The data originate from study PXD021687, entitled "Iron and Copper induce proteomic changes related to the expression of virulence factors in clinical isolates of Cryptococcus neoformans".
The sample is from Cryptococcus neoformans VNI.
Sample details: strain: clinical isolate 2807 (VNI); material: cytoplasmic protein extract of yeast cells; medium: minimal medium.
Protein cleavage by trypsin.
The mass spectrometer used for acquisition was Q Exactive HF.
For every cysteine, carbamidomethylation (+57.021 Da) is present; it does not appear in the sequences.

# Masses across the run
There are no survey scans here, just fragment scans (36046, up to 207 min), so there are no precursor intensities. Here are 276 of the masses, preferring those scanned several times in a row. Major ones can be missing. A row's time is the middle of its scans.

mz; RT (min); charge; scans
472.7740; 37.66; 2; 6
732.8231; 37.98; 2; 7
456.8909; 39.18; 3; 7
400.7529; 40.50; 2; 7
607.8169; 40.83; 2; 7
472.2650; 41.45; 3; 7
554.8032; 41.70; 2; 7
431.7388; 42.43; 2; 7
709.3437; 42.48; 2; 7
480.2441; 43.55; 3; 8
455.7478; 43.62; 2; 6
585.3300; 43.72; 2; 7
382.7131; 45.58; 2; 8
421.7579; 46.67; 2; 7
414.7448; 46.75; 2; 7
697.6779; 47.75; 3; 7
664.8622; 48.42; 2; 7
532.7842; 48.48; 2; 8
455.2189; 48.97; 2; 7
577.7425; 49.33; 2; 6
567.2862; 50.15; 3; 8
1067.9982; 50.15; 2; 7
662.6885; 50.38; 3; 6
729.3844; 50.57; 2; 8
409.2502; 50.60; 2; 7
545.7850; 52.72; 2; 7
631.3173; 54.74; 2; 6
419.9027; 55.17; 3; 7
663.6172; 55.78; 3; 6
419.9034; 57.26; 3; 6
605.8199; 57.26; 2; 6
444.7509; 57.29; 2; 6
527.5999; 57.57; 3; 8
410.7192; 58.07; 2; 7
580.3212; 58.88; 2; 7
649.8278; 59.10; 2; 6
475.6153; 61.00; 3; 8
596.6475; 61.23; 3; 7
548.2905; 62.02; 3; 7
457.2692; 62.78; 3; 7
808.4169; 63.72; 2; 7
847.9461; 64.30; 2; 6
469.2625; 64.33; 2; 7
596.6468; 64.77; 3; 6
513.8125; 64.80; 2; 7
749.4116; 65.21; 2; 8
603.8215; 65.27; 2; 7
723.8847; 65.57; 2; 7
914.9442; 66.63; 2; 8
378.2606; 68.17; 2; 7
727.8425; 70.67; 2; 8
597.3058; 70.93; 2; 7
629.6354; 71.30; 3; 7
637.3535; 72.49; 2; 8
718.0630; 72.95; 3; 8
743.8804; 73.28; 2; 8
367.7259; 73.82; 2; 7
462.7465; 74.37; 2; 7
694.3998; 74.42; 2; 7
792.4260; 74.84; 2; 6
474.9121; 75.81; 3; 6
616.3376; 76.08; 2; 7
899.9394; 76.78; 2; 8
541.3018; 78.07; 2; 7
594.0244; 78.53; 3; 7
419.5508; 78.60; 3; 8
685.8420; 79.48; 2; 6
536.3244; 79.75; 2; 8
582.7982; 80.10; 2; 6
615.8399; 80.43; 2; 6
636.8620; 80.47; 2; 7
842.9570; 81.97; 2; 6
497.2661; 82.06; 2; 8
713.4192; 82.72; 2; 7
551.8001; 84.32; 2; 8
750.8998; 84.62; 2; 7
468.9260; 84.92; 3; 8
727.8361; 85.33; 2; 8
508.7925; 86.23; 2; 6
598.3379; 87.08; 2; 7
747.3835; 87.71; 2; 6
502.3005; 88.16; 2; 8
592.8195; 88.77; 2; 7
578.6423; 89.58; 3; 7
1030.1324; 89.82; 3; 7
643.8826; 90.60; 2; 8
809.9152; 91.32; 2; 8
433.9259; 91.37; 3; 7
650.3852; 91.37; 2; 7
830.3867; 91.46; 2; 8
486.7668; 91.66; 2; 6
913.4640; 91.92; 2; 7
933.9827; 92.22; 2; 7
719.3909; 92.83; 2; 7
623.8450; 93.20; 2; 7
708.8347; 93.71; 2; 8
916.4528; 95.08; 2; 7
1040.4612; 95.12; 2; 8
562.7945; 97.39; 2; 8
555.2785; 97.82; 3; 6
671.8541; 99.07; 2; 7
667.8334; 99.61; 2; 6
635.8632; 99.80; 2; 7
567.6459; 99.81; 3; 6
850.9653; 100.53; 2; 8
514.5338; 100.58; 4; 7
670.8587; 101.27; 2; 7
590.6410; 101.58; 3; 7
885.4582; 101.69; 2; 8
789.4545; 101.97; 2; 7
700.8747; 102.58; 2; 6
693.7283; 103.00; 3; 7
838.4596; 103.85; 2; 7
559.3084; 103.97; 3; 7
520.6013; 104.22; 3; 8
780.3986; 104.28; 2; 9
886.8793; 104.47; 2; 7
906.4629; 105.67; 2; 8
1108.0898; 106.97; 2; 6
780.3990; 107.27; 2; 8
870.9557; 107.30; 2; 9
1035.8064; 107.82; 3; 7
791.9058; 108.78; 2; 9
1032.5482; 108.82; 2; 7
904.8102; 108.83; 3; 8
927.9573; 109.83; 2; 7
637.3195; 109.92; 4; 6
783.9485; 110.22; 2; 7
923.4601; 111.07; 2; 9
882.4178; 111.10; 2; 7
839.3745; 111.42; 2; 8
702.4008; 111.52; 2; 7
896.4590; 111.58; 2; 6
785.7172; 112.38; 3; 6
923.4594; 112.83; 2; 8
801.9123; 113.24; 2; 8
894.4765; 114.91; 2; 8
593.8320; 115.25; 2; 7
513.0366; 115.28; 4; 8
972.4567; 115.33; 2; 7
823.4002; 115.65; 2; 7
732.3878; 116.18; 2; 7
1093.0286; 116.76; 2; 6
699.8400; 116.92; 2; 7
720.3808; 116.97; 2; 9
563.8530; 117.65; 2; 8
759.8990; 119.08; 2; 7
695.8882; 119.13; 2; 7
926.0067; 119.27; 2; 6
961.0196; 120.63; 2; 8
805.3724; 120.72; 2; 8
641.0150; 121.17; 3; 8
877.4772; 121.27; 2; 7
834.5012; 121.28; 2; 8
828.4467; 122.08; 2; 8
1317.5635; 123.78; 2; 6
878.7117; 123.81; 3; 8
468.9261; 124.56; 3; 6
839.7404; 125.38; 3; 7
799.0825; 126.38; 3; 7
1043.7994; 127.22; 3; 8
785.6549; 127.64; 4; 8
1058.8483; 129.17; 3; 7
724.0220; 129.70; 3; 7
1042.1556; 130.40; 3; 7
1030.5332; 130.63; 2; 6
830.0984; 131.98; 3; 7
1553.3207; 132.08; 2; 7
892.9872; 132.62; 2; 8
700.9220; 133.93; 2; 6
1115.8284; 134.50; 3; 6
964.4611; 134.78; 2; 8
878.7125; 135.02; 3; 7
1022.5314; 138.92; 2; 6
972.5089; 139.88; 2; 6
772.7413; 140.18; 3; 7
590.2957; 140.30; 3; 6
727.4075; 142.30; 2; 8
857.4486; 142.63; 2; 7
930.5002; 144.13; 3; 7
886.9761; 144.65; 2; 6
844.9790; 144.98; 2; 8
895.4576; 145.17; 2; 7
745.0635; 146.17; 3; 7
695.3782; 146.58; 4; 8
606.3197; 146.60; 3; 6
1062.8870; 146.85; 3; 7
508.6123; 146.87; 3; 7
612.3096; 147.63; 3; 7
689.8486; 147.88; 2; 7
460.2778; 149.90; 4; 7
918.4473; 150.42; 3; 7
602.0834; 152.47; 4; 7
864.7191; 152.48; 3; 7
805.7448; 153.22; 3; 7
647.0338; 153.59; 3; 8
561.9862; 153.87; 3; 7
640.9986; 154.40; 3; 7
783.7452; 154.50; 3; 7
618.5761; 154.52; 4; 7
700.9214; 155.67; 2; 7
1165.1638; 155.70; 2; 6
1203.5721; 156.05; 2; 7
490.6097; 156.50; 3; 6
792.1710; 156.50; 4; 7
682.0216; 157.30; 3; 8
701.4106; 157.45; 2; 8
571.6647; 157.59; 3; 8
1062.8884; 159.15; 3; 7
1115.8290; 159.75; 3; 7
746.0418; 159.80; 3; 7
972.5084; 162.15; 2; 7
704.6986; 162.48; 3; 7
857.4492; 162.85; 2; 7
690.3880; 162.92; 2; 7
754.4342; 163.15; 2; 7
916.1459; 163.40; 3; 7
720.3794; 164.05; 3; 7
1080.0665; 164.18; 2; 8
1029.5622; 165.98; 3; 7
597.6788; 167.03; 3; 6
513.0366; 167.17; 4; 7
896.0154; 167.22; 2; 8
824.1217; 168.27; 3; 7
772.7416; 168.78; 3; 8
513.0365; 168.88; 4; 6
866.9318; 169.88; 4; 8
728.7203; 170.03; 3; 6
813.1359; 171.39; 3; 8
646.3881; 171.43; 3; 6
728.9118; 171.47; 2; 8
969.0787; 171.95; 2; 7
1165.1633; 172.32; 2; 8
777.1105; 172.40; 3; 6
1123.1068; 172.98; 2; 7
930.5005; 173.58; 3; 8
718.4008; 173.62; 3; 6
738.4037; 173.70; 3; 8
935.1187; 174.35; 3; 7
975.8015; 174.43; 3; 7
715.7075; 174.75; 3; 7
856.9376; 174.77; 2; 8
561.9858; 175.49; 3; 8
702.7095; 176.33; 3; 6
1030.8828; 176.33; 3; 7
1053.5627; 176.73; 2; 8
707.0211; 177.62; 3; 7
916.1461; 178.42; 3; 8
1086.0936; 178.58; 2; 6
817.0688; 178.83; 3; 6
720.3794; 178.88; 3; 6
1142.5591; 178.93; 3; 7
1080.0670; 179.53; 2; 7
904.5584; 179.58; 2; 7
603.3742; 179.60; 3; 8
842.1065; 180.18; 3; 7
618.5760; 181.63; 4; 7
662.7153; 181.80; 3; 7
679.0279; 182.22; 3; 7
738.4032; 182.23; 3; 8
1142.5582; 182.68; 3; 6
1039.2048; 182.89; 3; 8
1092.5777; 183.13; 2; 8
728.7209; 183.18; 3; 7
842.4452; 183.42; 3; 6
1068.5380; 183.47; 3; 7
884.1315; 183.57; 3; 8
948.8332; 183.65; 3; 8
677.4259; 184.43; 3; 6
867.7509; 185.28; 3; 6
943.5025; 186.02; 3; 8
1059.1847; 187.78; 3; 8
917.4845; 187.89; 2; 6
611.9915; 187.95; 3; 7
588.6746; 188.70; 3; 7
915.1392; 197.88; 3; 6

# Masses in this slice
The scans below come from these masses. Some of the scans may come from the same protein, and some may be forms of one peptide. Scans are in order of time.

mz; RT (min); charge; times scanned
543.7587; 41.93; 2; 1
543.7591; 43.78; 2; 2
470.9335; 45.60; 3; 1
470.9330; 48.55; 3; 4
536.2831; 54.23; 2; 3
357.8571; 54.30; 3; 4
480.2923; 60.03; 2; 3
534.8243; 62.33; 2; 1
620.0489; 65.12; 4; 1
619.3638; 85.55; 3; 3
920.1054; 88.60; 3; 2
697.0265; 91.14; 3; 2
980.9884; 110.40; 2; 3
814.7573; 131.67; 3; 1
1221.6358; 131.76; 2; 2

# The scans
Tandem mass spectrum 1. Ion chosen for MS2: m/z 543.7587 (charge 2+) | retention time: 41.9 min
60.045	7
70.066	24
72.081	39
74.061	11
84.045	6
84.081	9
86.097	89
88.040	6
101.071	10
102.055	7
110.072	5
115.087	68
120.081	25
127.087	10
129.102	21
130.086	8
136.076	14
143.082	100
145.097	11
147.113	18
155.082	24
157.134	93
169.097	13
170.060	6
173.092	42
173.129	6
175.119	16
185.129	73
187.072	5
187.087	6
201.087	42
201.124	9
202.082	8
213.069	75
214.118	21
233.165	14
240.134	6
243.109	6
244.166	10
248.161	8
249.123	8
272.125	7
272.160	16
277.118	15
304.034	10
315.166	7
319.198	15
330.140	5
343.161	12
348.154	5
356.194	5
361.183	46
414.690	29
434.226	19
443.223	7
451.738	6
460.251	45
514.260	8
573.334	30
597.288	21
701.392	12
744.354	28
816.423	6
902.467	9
Likeliest peptide: AAAEFYDATK
Conf.: 0.99
Ion assignments: y1+ (147.113), y2+ (248.161), y3+ (319.198), y4+ (434.226), y5+ (597.288), y6+ (744.354), b2+ (143.082), b3+ (214.118), b4+ (343.161), y1-H2O+ (129.102), y1-NH3+ (130.086), a2+ (115.087), a4+ (315.166), int AAE (272.125), int AEF (348.154), imm. T (74.061), imm. E-H2O (84.045), imm. K-NH3 (84.081), imm. D (88.040), imm. E (102.055), imm. F (120.081), imm. Y (136.076)
Likely co-fragmented peptide: ALSNQIVGER, charge 2, m/z 543.80; its peaks: y1+ (175.119), b2+ (185.129), b3+ (272.160), y3+ (361.183), y4+ (460.251), b5+ (514.260), y5+ (573.334), y6+ (701.392), y8+ (902.467)

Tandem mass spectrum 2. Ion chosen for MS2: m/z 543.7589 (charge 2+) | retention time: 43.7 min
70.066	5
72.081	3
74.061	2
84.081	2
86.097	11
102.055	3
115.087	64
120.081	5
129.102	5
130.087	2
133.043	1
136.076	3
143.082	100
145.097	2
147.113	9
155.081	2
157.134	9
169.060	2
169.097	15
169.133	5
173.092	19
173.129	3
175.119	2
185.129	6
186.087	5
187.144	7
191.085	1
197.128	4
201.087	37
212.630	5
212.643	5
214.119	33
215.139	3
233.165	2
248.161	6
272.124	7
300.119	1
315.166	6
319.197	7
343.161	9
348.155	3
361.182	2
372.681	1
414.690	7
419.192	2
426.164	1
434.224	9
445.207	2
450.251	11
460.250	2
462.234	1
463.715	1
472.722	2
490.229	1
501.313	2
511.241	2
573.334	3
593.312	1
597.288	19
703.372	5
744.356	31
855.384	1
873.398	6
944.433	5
Same precursor as scan 1, but 2 min later. Recurring here: that scan's b3+, b4+, y1+, y2+, y3+, y4+, y5+ and y6+.
Likeliest peptide: AAAEFYDATK
Conf.: 0.99
Ion assignments: y1+ (147.113), y2+ (248.161), y3+ (319.197), y4+ (434.224), y5+ (597.288), y6+ (744.356), y6++ (372.681), y7+ (873.398), y8+ (944.433), y8++ (472.722), b2+ (143.082), b3+ (214.119), b4+ (343.161), b5+ (490.229), y1-H2O+ (129.102), y1-NH3+ (130.087), y7-H2O+ (855.384), y8-H2O++ (463.715), a2+ (115.087), a4+ (315.166), a5+ (462.234), int AT-CO (145.097), int AT-H2O (155.081), int AT (173.092), int AE (201.087), int AAE (272.124), int AEF (348.155), int AAEF (419.192), int FYD (426.164), imm. T (74.061), imm. K-NH3 (84.081), imm. E (102.055), imm. F (120.081), imm. Y (136.076)

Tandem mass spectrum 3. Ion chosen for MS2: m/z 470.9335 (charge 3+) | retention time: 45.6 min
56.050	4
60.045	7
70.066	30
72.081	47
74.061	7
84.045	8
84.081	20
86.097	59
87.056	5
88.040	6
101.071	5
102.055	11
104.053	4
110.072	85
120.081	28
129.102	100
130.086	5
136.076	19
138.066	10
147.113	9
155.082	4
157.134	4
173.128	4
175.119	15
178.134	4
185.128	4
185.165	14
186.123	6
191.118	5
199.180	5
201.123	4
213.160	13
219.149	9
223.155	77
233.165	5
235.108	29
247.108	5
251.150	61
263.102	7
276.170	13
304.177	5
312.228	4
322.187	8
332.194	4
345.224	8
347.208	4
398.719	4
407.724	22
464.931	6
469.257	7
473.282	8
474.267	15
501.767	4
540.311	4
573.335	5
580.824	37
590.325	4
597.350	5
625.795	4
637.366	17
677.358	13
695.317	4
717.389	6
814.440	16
Likeliest peptide: HIAFKPGSVEGIR
Conf.: 0.99
Ion assignments: y1+ (175.119), y3+ (345.224), y4+ (474.267), y5+ (573.335), y7+ (717.389), y8+ (814.440), y8++ (407.724), y11++ (580.824), y12++ (637.366), b2+ (251.150), b3+ (322.187), b4+ (469.257), b5+ (597.350), y8-H2O++ (398.719), b3-H2O+ (304.177), a2+ (223.155), precursor-H2O+++ (464.931), int PG (155.082), int IA-CO (157.134), int IA (185.128), int FK (276.170), int IAF (332.194), int AFK (347.208), imm. S (60.045), imm. P (70.066), imm. V (72.081), imm. E-H2O (84.045), imm. K-NH3 (84.081), imm. L/I (86.097), imm. E (102.055), imm. H (110.072), imm. F (120.081)

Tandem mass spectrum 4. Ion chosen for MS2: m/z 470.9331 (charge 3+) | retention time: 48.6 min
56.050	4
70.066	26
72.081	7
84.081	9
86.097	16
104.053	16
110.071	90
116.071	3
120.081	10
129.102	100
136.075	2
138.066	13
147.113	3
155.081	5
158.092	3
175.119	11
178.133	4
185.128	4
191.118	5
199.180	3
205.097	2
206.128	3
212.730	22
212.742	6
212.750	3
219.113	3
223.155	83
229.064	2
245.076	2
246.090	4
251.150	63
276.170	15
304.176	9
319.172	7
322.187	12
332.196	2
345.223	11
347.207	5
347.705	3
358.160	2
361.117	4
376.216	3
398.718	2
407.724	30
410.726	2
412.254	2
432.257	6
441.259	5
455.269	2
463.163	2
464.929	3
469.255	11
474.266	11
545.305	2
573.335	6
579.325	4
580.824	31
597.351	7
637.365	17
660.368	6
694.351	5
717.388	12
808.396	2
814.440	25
The same precursor as scan 3, but 3 min later. Recurring here: scan 3's y3+, y4+, y5+, y7+, y8+, y8++, y11++ and y12++.
Likeliest peptide: HIAFKPGSVEGIR
Conf.: 0.99
Ion assignments: y1+ (175.119), y3+ (345.223), y4+ (474.266), y5+ (573.335), y6+ (660.368), y7+ (717.388), y8+ (814.440), y8++ (407.724), y10++ (545.305), y11++ (580.824), y12++ (637.365), b2+ (251.150), b3+ (322.187), b4+ (469.255), b5+ (597.351), b6++ (347.705), b7++ (376.216), y1-NH3+ (158.092), y8-H2O++ (398.718), b3-H2O+ (304.176), b8-H2O++ (410.726), a2+ (223.155), a4+ (441.259), precursor-H2O+++ (464.929), int PG (155.081), int IA (185.128), int AF-CO (191.118), int AF (219.113), int FK (276.170), int IAF (332.196), int AFK (347.207), imm. P (70.066), imm. V (72.081), imm. K-NH3 (84.081), imm. L/I (86.097), imm. H (110.071), imm. F (120.081)

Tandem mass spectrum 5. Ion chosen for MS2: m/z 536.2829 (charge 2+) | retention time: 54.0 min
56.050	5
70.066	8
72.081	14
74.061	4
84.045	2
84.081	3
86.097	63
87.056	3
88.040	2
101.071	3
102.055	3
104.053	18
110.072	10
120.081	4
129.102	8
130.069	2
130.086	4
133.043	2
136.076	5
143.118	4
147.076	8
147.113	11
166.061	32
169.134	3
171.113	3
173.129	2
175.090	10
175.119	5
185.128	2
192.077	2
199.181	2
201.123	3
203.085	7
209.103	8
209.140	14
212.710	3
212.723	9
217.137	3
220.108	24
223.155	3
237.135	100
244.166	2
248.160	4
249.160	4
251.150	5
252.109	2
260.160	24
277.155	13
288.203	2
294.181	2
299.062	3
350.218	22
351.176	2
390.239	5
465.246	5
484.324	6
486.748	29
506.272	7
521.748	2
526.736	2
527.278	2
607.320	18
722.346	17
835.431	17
Likeliest peptide: VHIDTPFSR
Conf.: 0.99
Ion assignments: y1+ (175.119), y4+ (506.272), y5+ (607.320), y6+ (722.346), y7+ (835.431), y8++ (486.748), b2+ (237.135), b3+ (350.218), b4+ (465.246), a2+ (209.140), precursor-H2O++ (527.278), int HI-CO (223.155), int HI (251.150), imm. P (70.066), imm. V (72.081), imm. T (74.061), imm. L/I (86.097), imm. D (88.040), imm. H (110.072), imm. F (120.081)

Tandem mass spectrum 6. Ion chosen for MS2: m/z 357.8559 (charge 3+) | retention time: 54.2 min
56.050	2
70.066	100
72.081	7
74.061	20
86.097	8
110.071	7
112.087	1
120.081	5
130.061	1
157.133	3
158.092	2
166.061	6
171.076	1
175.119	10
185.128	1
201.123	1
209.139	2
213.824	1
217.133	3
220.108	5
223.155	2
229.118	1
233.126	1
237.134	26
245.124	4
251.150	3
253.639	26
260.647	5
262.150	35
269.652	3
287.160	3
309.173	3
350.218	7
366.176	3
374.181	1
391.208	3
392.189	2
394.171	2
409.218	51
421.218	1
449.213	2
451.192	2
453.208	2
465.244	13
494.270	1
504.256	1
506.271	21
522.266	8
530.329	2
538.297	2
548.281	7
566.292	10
The same neutral mass as scan 5, in a different charge state and at about the same time. Recurring here: scan 5's b2+, b3+, b4+, y1+ and y4+.
Likeliest peptide: VHIDTPFSR
Conf.: 0.99
Ion assignments: y1+ (175.119), y2+ (262.150), y3+ (409.218), y4+ (506.271), y4++ (253.639), b2+ (237.134), b3+ (350.218), b4+ (465.244), b4++ (233.126), b5+ (566.292), y1-NH3+ (158.092), y2-NH3+ (245.124), y3-H2O+ (391.208), y3-NH3+ (392.189), b5-H2O+ (548.281), a2+ (209.139), a5+ (538.297), int ID-CO (201.123), int HI-CO (223.155), int ID (229.118), int HI (251.150), int HID (366.176), imm. P (70.066), imm. V (72.081), imm. T (74.061), imm. L/I (86.097), imm. H (110.071), imm. R-NH3 (112.087), imm. F (120.081)

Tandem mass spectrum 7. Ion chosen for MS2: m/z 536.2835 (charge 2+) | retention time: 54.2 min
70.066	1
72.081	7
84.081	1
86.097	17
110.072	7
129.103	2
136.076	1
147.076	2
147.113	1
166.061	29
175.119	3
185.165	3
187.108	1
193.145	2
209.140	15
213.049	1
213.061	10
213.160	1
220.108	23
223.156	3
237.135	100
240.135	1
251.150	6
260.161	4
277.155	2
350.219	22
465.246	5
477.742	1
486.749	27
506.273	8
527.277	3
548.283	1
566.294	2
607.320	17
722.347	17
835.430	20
Same precursor as scan 5 and at about the same time. The peaks in common include that scan's b3+, b4+, y1+, y4+, y5+, y6+, y7+ and y8++.
Likeliest peptide: VHIDTPFSR
Conf.: 0.99
Ion assignments: y1+ (175.119), y4+ (506.273), y5+ (607.320), y6+ (722.347), y7+ (835.430), y8++ (486.749), b2+ (237.135), b3+ (350.219), b4+ (465.246), b5+ (566.294), y8-H2O++ (477.742), b5-H2O+ (548.283), a2+ (209.140), precursor-H2O++ (527.277), int HI-CO (223.156), int HI (251.150), imm. P (70.066), imm. V (72.081), imm. L/I (86.097), imm. H (110.072)

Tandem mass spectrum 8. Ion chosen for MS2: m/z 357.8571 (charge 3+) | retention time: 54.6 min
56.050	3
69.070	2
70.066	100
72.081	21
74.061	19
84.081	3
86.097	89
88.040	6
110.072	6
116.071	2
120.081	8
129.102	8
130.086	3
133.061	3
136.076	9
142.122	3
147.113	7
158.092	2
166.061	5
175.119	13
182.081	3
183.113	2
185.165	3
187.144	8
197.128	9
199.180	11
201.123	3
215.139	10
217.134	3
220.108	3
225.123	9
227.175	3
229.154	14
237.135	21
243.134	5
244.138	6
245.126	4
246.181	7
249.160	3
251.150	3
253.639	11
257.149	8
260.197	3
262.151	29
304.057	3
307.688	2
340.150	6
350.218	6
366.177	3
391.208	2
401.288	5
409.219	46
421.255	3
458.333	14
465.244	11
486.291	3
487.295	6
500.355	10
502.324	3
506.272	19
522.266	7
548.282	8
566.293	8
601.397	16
The same neutral mass as scan 5, in a different charge state. The peaks in common include scan 5's b2+, b3+, b4+, y1+ and y4+.
Likeliest peptide: VHIDTPFSR
Conf.: 0.99
Ion assignments: y1+ (175.119), y2+ (262.151), y3+ (409.219), y4+ (506.272), y4++ (253.639), b2+ (237.135), b3+ (350.218), b4+ (465.244), b5+ (566.293), y1-NH3+ (158.092), y2-H2O+ (244.138), y2-NH3+ (245.126), y3-H2O+ (391.208), b5-H2O+ (548.282), int HI (251.150), int HID (366.177), imm. P (70.066), imm. V (72.081), imm. T (74.061), imm. L/I (86.097), imm. D (88.040), imm. H (110.072), imm. F (120.081)

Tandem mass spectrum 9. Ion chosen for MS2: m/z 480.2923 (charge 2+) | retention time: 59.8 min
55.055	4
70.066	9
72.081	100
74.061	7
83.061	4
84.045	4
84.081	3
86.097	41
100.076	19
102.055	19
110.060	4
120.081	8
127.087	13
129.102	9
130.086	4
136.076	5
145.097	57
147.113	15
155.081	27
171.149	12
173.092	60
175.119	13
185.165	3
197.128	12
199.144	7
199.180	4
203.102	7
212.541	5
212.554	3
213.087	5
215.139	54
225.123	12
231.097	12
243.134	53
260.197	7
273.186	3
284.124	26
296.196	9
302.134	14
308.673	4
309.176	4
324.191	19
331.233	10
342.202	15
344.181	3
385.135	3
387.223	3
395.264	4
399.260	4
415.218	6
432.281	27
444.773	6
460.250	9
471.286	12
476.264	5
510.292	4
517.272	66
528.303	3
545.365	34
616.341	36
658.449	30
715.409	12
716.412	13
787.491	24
Likeliest peptide: ATEIITALK
Conf.: 0.99
Ion assignments: y1+ (147.113), y2+ (260.197), y3+ (331.233), y4+ (432.281), y5+ (545.365), y5++ (273.186), y6+ (658.449), y7+ (787.491), y8++ (444.773), b2+ (173.092), b3+ (302.134), b4+ (415.218), b5+ (528.303), y1-H2O+ (129.102), y1-NH3+ (130.086), b2-H2O+ (155.081), b3-H2O+ (284.124), b5-H2O+ (510.292), a2+ (145.097), a4+ (387.223), precursor-H2O++ (471.286), int TEI (344.181), int IITA (399.260), imm. T (74.061), imm. E-H2O (84.045), imm. K-NH3 (84.081), imm. L/I (86.097), imm. E (102.055)

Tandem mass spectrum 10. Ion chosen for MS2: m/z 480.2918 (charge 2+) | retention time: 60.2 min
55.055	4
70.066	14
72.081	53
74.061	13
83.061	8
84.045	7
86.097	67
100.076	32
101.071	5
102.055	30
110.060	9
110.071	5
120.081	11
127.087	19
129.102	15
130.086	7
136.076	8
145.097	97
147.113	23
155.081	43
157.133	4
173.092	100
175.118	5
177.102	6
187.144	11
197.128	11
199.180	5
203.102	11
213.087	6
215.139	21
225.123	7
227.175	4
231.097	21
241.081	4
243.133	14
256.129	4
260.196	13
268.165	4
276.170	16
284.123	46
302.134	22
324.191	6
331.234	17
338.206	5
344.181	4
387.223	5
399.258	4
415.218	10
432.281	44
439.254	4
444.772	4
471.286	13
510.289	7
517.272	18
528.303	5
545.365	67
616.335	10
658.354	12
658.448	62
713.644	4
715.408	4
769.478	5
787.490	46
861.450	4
The same precursor as scan 9 and at about the same time. Shared peaks include scan 9's y1+, y2+, y3+, y4+, y5+, y6+, y7+ and y8++.
Likeliest peptide: ATEIITALK
Conf.: 0.99
Ion assignments: y1+ (147.113), y2+ (260.196), y3+ (331.234), y4+ (432.281), y5+ (545.365), y6+ (658.448), y7+ (787.490), y8++ (444.772), b2+ (173.092), b3+ (302.134), b4+ (415.218), b5+ (528.303), y1-H2O+ (129.102), y1-NH3+ (130.086), y7-H2O+ (769.478), b2-H2O+ (155.081), b3-H2O+ (284.123), b5-H2O+ (510.289), a2+ (145.097), a4+ (387.223), precursor-H2O++ (471.286), int IT-CO (187.144), int IT-H2O (197.128), int II-CO (199.180), int TE-CO (203.102), int TE-H2O (213.087), int IT (215.139), int EI-H2O (225.123), int II (227.175), int TE (231.097), int EI (243.133), int TEI (344.181), int IITA (399.258), imm. T (74.061), imm. E-H2O (84.045), imm. L/I (86.097), imm. E (102.055)

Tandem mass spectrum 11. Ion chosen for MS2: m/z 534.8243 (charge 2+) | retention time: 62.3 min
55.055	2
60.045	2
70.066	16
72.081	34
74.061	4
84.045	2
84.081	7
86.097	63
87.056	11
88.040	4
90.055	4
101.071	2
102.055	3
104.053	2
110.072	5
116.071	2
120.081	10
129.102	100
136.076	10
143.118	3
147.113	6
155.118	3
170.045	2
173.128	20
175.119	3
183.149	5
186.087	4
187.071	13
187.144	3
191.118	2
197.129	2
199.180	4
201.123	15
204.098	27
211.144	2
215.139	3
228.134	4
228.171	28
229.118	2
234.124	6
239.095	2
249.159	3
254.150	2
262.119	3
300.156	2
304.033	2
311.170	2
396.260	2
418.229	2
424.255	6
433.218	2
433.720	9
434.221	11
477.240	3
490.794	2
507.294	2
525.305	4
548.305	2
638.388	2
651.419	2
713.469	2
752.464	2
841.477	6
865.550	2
Likeliest peptide: VKPGVGITLNA
Conf.: 0.99
Ion assignments: y1+ (90.055), y2+ (204.098), y4+ (418.229), y9+ (841.477), b2+ (228.171), b7+ (651.419), b8+ (752.464), b9+ (865.550), y2-H2O+ (186.087), y2-NH3+ (187.071), y3-NH3+ (300.156), b2-NH3+ (211.144), int PGV (254.150), int PGVG (311.170), int PGVGI (424.255), int PGVGIT (525.305), imm. P (70.066), imm. V (72.081), imm. T (74.061), imm. K-NH3 (84.081), imm. L/I (86.097), imm. N (87.056)

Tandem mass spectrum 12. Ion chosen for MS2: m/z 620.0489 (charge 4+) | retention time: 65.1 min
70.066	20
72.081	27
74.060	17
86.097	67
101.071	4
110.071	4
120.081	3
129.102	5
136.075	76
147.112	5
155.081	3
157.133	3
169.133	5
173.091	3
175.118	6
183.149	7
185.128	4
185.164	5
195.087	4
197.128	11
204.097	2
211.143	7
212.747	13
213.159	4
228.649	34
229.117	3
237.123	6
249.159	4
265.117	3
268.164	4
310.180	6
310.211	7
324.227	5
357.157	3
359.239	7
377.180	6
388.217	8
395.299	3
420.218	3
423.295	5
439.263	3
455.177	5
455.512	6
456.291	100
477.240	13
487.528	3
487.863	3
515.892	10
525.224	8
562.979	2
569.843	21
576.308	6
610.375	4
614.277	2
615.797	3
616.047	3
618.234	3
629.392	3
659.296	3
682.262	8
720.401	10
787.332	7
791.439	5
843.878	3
Likeliest peptide: AGGHHSCEDFHQPIIATYPAIR
Conf.: 0.90
Ion assignments: y1+ (175.118), y3+ (359.239), y4+ (456.291), y4++ (228.649), y5++ (310.180), y6+ (720.401), y7+ (791.439), b11++ (618.234), b12++ (682.262), b12+++ (455.177), b13+++ (487.528), b14++ (787.332), b14+++ (525.224), b15++ (843.878), y4-NH3+ (439.263), b6-H2O++ (265.117), a2+ (101.071), precursor-NH3++++ (615.797), int AT-H2O (155.081), int IA-CO (157.133), int AT (173.091), int PI-CO (183.149), int IA (185.128), int GH (195.087), int PI (211.143), int PII (324.227), imm. P (70.066), imm. T (74.060), imm. L/I (86.097), imm. H (110.071), imm. F (120.081), imm. Y (136.075), b12+++ iso1 (455.512), b13+++ iso1 (487.863), precursor-NH3++++ iso1 (616.047)

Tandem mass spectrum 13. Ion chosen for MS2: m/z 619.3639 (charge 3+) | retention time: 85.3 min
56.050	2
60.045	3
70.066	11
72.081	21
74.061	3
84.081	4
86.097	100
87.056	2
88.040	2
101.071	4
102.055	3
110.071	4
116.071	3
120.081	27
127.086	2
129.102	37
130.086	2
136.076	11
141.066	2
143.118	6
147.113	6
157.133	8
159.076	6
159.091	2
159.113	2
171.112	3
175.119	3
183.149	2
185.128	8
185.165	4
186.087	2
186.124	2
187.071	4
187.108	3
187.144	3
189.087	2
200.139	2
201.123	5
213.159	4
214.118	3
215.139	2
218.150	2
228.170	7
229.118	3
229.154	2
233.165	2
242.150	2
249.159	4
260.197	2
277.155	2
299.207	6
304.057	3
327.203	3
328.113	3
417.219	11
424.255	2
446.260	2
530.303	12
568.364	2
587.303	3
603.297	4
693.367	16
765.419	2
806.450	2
Likeliest peptide: VKPGVGITLNALYINQR
Conf.: 0.90
Ion assignments: y1+ (175.119), y3+ (417.219), y4+ (530.303), y5+ (693.367), y6+ (806.450), b2+ (228.170), int GI-CO (143.118), int AL-CO (157.133), int GI (171.112), int AL (185.128), int NA (186.087), int IT-CO (187.144), int GVG (214.118), int IT (215.139), int LY-CO (249.159), int LY (277.155), int GVGI (327.203), int PGVGI (424.255), imm. P (70.066), imm. V (72.081), imm. T (74.061), imm. K-NH3 (84.081), imm. L/I (86.097), imm. N (87.056), imm. Q (101.071), imm. Y (136.076)

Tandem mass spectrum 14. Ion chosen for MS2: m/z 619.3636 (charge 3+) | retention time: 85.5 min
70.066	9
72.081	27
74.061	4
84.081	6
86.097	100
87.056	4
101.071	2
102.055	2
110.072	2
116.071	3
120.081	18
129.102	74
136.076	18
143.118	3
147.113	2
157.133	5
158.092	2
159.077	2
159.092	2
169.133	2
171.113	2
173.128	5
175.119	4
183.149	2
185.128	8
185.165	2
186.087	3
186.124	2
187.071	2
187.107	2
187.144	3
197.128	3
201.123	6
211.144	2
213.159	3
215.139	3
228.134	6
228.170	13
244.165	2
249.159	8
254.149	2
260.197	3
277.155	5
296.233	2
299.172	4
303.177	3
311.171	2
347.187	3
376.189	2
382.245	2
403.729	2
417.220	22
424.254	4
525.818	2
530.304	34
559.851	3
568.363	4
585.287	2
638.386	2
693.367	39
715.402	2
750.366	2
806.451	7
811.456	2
Same precursor as scan 13 and at about the same time. Shared peaks include that scan's b2+, y1+, y3+, y4+, y5+ and y6+.
Likeliest peptide: VKPGVGITLNALYINQR
Conf.: 0.99
Ion assignments: y1+ (175.119), y2+ (303.177), y3+ (417.220), y4+ (530.304), y5+ (693.367), y5++ (347.187), y6+ (806.451), y6++ (403.729), b2+ (228.170), b4+ (382.245), b11++ (525.818), y1-NH3+ (158.092), b2-NH3+ (211.144), int GI-CO (143.118), int AL-CO (157.133), int GI (171.113), int AL (185.128), int NA (186.087), int IT-CO (187.144), int IT-H2O (197.128), int IT (215.139), int LN (228.134), int LY-CO (249.159), int PGV (254.149), int LY (277.155), int LNA (299.172), int PGVG (311.171), int PGVGI (424.254), imm. P (70.066), imm. V (72.081), imm. T (74.061), imm. K-NH3 (84.081), imm. L/I (86.097), imm. N (87.056), imm. Q (101.071), imm. Y (136.076)

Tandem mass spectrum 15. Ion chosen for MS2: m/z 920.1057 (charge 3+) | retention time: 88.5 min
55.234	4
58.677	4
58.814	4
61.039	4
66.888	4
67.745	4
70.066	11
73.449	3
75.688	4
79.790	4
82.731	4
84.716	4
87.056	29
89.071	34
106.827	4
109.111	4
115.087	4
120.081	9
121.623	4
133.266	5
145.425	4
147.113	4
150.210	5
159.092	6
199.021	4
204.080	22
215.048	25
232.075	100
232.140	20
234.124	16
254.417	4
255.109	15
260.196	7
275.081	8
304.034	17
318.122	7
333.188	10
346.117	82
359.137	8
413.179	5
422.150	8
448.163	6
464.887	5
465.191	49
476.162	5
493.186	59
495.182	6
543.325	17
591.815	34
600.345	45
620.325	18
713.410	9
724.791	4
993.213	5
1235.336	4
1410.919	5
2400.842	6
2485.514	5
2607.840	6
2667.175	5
Likeliest peptide: ACNFPSTATHAVDFGPGGNSGIGPLTGR
Conf.: 0.90
Ion assignments: y2+ (232.140), y3+ (333.188), y5+ (543.325), y6+ (600.345), y13++ (591.815), y14++ (620.325), b2+ (232.075), b3+ (346.117), b4+ (493.186), b4-NH3+ (476.162), a2+ (204.080), a3+ (318.122), a4+ (465.191), int CN (275.081), int PGGNS (413.179), int CNF (422.150), imm. P (70.066), imm. N (87.056), imm. F (120.081)

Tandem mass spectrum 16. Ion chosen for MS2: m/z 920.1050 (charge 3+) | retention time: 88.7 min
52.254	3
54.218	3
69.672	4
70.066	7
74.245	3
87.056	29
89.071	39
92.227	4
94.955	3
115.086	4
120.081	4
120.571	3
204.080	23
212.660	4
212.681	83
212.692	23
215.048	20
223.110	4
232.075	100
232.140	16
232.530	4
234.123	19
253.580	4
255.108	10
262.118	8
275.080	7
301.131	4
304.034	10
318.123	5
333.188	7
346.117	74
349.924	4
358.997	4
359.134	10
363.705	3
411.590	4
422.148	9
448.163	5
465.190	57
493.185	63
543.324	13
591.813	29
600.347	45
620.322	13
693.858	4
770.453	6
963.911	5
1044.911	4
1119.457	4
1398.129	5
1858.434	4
Same precursor as scan 15 and at about the same time. Shared peaks include scan 15's b3+, b4+, y2+, y3+, y5+, y6+, y13++ and y14++.
Likeliest peptide: ACNFPSTATHAVDFGPGGNSGIGPLTGR
Conf.: 0.90
Ion assignments: y2+ (232.140), y3+ (333.188), y5+ (543.324), y6+ (600.347), y8+ (770.453), y13++ (591.813), y14++ (620.322), y15++ (693.858), b2+ (232.075), b3+ (346.117), b4+ (493.185), a2+ (204.080), a3+ (318.123), a4+ (465.190), int NF-CO (234.123), int NF (262.118), int CN (275.080), int CNF (422.148), imm. P (70.066), imm. N (87.056), imm. F (120.081)

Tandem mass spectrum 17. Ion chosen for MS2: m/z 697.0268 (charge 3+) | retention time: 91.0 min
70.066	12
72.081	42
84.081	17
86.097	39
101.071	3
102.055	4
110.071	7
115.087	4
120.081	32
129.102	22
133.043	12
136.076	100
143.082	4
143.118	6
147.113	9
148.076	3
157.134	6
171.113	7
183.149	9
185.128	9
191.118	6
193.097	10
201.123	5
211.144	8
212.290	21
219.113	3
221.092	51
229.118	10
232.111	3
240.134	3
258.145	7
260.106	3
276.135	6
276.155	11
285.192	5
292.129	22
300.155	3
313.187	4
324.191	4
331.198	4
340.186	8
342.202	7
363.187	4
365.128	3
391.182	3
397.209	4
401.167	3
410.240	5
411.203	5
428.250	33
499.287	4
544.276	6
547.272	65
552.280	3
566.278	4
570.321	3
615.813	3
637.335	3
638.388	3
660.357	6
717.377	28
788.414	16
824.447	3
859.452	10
Likeliest peptide: KEGLPIEGFCVAAGIPSSEK
Conf.: 0.99
Ion assignments: y1+ (147.113), y2+ (276.155), y3+ (363.187), y5+ (547.272), y6+ (660.357), y7+ (717.377), y8+ (788.414), y9+ (859.452), b2+ (258.145), b4+ (428.250), b6+ (638.388), b8+ (824.447), b10++ (566.278), b11++ (615.813), y1-H2O+ (129.102), b2-H2O+ (240.134), b4-H2O+ (410.240), int AA-CO (115.087), int AA (143.082), int GL-CO (143.118), int GL (171.113), int LP-CO (183.149), int LP (211.144), int CV-CO (232.111), int CV (260.106), int EGL (300.155), int AAGI (313.187), int PIE (340.186), int GFC (365.128), int EGLP (397.209), int PSSE (401.167), int PIEGF (544.276), imm. P (70.066), imm. V (72.081), imm. K-NH3 (84.081), imm. L/I (86.097), imm. E (102.055), imm. F (120.081), imm. C(cam) (133.043)

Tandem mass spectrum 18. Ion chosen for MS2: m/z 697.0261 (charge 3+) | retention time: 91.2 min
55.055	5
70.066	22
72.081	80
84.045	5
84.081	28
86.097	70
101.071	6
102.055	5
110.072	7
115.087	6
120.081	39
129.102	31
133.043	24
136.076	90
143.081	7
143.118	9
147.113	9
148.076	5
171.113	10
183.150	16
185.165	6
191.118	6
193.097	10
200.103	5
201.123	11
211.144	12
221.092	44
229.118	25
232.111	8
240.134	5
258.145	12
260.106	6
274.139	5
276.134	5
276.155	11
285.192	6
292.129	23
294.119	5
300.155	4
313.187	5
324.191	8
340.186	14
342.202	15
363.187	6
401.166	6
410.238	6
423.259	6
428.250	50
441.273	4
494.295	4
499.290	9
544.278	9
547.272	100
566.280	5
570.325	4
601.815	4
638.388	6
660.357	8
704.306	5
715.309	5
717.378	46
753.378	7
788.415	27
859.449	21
The same precursor as scan 17 and at about the same time. Shared peaks include scan 17's y1+, y2+, y3+, y5+, y6+, y7+, y8+ and y9+.
Likeliest peptide: KEGLPIEGFCVAAGIPSSEK
Conf.: 0.99
Ion assignments: y1+ (147.113), y2+ (276.155), y3+ (363.187), y5+ (547.272), y5++ (274.139), y6+ (660.357), y7+ (717.378), y8+ (788.415), y9+ (859.449), b2+ (258.145), b4+ (428.250), b6+ (638.388), b10++ (566.280), y1-H2O+ (129.102), b2-H2O+ (240.134), b4-H2O+ (410.238), int AA-CO (115.087), int AA (143.081), int GL-CO (143.118), int GL (171.113), int LP-CO (183.150), int AAG (200.103), int LP (211.144), int CV-CO (232.111), int CV (260.106), int EGL (300.155), int AAGI (313.187), int PIE (340.186), int PSSE (401.166), int PIEGF (544.278), int PIEGFC (704.306), imm. P (70.066), imm. V (72.081), imm. E-H2O (84.045), imm. K-NH3 (84.081), imm. L/I (86.097), imm. E (102.055), imm. F (120.081), imm. C(cam) (133.043)

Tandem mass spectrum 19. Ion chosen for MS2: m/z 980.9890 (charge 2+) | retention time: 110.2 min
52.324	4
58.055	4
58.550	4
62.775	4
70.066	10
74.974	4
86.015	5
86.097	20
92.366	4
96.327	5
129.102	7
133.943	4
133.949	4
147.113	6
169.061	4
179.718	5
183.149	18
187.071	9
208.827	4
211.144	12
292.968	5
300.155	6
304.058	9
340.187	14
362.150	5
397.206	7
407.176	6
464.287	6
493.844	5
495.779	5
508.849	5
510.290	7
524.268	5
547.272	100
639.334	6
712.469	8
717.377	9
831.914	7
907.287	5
Compared with scan 18, this peptide measures about 128.09 Da lighter. Recurring here: that scan's y1+, y5+ and y7+. Moved by the same mass: that scan's b4+ to 300.155 (b3+ here), b6+ to 510.290 (b5+ here).
Likeliest peptide: EGLPIEGFCVAAGIPSSEK
Conf.: 0.90
Ion assignments: y1+ (147.113), y5+ (547.272), y7+ (717.377), b2+ (187.071), b3+ (300.155), b4+ (397.206), b5+ (510.290), b6+ (639.334), y1-H2O+ (129.102), b2-H2O+ (169.061), int LP-CO (183.149), int LP (211.144), int PIE (340.187), int FCV (407.176), imm. P (70.066), imm. L/I (86.097)

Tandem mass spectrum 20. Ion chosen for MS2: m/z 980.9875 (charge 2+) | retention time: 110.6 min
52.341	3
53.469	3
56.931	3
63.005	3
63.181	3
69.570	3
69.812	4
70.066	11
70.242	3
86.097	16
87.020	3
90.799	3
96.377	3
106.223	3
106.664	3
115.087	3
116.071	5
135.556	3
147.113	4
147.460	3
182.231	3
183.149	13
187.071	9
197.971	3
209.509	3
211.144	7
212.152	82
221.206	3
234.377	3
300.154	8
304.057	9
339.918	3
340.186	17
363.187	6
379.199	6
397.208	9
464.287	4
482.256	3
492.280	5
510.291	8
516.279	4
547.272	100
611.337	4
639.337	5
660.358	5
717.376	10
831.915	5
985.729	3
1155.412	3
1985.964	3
The same precursor as scan 19 and at about the same time. The peaks in common include that scan's b2+, b3+, b4+, b5+, b6+, y1+, y5+ and y7+.
Likeliest peptide: EGLPIEGFCVAAGIPSSEK
Conf.: 0.99
Ion assignments: y1+ (147.113), y3+ (363.187), y5+ (547.272), y6+ (660.358), y7+ (717.376), b2+ (187.071), b3+ (300.154), b4+ (397.208), b5+ (510.291), b6+ (639.337), b4-H2O+ (379.199), b5-H2O+ (492.280), a6+ (611.337), int LP-CO (183.149), int LP (211.144), int PIE (340.186), imm. P (70.066), imm. L/I (86.097)

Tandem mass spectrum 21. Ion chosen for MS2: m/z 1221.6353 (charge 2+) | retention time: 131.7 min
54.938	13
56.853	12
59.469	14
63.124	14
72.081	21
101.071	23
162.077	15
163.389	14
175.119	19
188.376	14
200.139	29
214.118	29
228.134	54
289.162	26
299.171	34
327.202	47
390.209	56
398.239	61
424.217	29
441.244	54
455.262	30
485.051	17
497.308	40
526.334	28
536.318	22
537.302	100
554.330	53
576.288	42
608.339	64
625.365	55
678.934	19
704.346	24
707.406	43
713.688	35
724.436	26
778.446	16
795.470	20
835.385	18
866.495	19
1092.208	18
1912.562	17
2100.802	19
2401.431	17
Likeliest peptide: QVVNIAVANPDYPIIMQWTGGR
Conf.: 0.99
Ion assignments: y1+ (175.119), y3+ (289.162), y4+ (390.209), y5+ (576.288), y6+ (704.346), y7+ (835.385), b2+ (228.134), b3+ (327.202), b4+ (441.244), b5+ (554.330), b6+ (625.365), b7+ (724.436), b8+ (795.470), b4-NH3+ (424.217), b5-H2O+ (536.318), b5-NH3+ (537.302), b6-NH3+ (608.339), b7-NH3+ (707.406), b8-NH3+ (778.446), a1+ (101.071), a2+ (200.139), a5+ (526.334), int VN (214.118), int NIA (299.171), int VNIA (398.239), imm. V (72.081)

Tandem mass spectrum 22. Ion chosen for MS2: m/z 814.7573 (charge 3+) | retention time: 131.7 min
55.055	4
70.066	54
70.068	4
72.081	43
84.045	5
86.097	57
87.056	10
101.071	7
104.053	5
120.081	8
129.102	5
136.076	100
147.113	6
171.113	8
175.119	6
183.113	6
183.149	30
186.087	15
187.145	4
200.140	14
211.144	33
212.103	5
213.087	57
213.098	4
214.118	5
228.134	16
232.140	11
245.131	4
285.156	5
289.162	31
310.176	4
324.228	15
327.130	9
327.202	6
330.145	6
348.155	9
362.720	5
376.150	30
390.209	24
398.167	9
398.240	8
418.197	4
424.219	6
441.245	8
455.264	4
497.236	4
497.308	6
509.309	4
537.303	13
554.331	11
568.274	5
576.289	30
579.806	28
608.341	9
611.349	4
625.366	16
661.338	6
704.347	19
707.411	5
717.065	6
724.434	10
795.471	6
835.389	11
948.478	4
The same neutral mass as scan 21, at another charge and at about the same time. The peaks in common include scan 21's b7+, b8+, y1+, y3+, y4+, y5+, y6+ and y7+.
Likeliest peptide: QVVNIAVANPDYPIIMQWTGGR
Conf.: 0.99
Ion assignments: y1+ (175.119), y2+ (232.140), y3+ (289.162), y4+ (390.209), y5+ (576.289), y6+ (704.347), y7+ (835.389), y7++ (418.197), y8+ (948.478), y10++ (579.806), y11++ (661.338), b2+ (228.134), b3+ (327.202), b4+ (441.245), b5+ (554.331), b6+ (625.366), b7+ (724.434), b8+ (795.471), b3-NH3+ (310.176), b4-NH3+ (424.219), b5-NH3+ (537.303), b6-NH3+ (608.341), b7-NH3+ (707.411), a1+ (101.071), a2+ (200.140), int AV (171.113), int PI-CO (183.149), int AN (186.087), int PI (211.144), int NP (212.103), int PD (213.087), int VN (214.118), int IM (245.131), int VAN (285.156), int PII (324.228), int NPD (327.130), int PDY (376.150), int ANPD (398.167), int VNIA (398.240), imm. P (70.066), imm. V (72.081), imm. Q-NH3 (84.045), imm. L/I (86.097), imm. N (87.056), imm. M (104.053), imm. Y (136.076)

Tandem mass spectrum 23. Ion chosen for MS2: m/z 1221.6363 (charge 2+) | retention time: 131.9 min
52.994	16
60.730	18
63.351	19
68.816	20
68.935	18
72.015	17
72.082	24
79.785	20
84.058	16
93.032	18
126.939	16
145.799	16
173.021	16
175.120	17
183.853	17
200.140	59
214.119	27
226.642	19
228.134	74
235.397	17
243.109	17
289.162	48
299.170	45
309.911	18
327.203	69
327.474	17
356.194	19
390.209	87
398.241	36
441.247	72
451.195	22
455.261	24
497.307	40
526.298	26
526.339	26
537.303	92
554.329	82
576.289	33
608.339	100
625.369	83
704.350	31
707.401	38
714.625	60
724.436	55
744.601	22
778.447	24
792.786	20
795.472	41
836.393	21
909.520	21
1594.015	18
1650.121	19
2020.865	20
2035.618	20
The same precursor as scan 21 and at about the same time. Shared peaks include scan 21's b6+, b7+, b8+, y1+, y3+, y4+, y5+ and y6+.
Likeliest peptide: QVVNIAVANPDYPIIMQWTGGR
Conf.: 0.99
Ion assignments: y1+ (175.120), y3+ (289.162), y4+ (390.209), y5+ (576.289), y6+ (704.350), b2+ (228.134), b3+ (327.203), b4+ (441.247), b5+ (554.329), b6+ (625.369), b7+ (724.436), b8+ (795.472), b9+ (909.520), b5-NH3+ (537.303), b6-NH3+ (608.339), b7-NH3+ (707.401), b8-NH3+ (778.447), a2+ (200.140), a5+ (526.339), int VN (214.119), int NIA (299.170), int AVAN (356.194), int VNIA (398.241), imm. V (72.082)

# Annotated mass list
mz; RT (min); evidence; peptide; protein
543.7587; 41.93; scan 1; AAAEFYDATK; Fatty acid synthase subunit beta, fungi type (J9VVH4)
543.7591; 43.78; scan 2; AAAEFYDATK; Fatty acid synthase subunit beta, fungi type (J9VVH4)
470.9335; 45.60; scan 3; HIAFKPGSVEGIR; Fatty acid synthase subunit beta, fungi type (J9VVH4)
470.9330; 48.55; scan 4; HIAFKPGSVEGIR; Fatty acid synthase subunit beta, fungi type (J9VVH4)
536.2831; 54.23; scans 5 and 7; VHIDTPFSR; Fatty acid synthase subunit beta, fungi type (J9VVH4)
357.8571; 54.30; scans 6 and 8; VHIDTPFSR; Fatty acid synthase subunit beta, fungi type (J9VVH4)
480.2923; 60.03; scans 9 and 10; ATEIITALK; Fatty acid synthase subunit beta, fungi type (J9VVH4)
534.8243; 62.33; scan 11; VKPGVGITLNA; Fatty acid synthase subunit beta, fungi type (J9VVH4)
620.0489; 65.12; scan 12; AGGHHSCEDFHQPIIATYPAIR; Fatty acid synthase subunit beta, fungi type (J9VVH4)
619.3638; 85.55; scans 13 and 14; VKPGVGITLNALYINQR; Fatty acid synthase subunit beta, fungi type (J9VVH4)
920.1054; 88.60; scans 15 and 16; ACNFPSTATHAVDFGPGGNSGIGPLTGR; Fatty acid synthase subunit beta, fungi type (J9VVH4)
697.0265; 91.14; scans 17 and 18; KEGLPIEGFCVAAGIPSSEK; Fatty acid synthase subunit beta, fungi type (J9VVH4)
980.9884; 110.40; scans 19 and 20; EGLPIEGFCVAAGIPSSEK; Fatty acid synthase subunit beta, fungi type (J9VVH4)
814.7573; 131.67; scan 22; QVVNIAVANPDYPIIMQWTGGR; Fatty acid synthase subunit beta, fungi type (J9VVH4)
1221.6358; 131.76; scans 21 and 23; QVVNIAVANPDYPIIMQWTGGR; Fatty acid synthase subunit beta, fungi type (J9VVH4)

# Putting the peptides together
- Scans 1, 2, 3, 4, 5, 6, 7, 8, 9, 10, 11, 12, 13, 14, 15, 16, 17, 18, 19, 20, 21, 22 and 23: 11 peptides of Fatty acid synthase subunit beta, fungi type (CNAG_02099, J9VVH4). These scans cover residues 506-533, 551-560, 583-591, 647-663, 677-705 and 711-767 of its 2514 residues.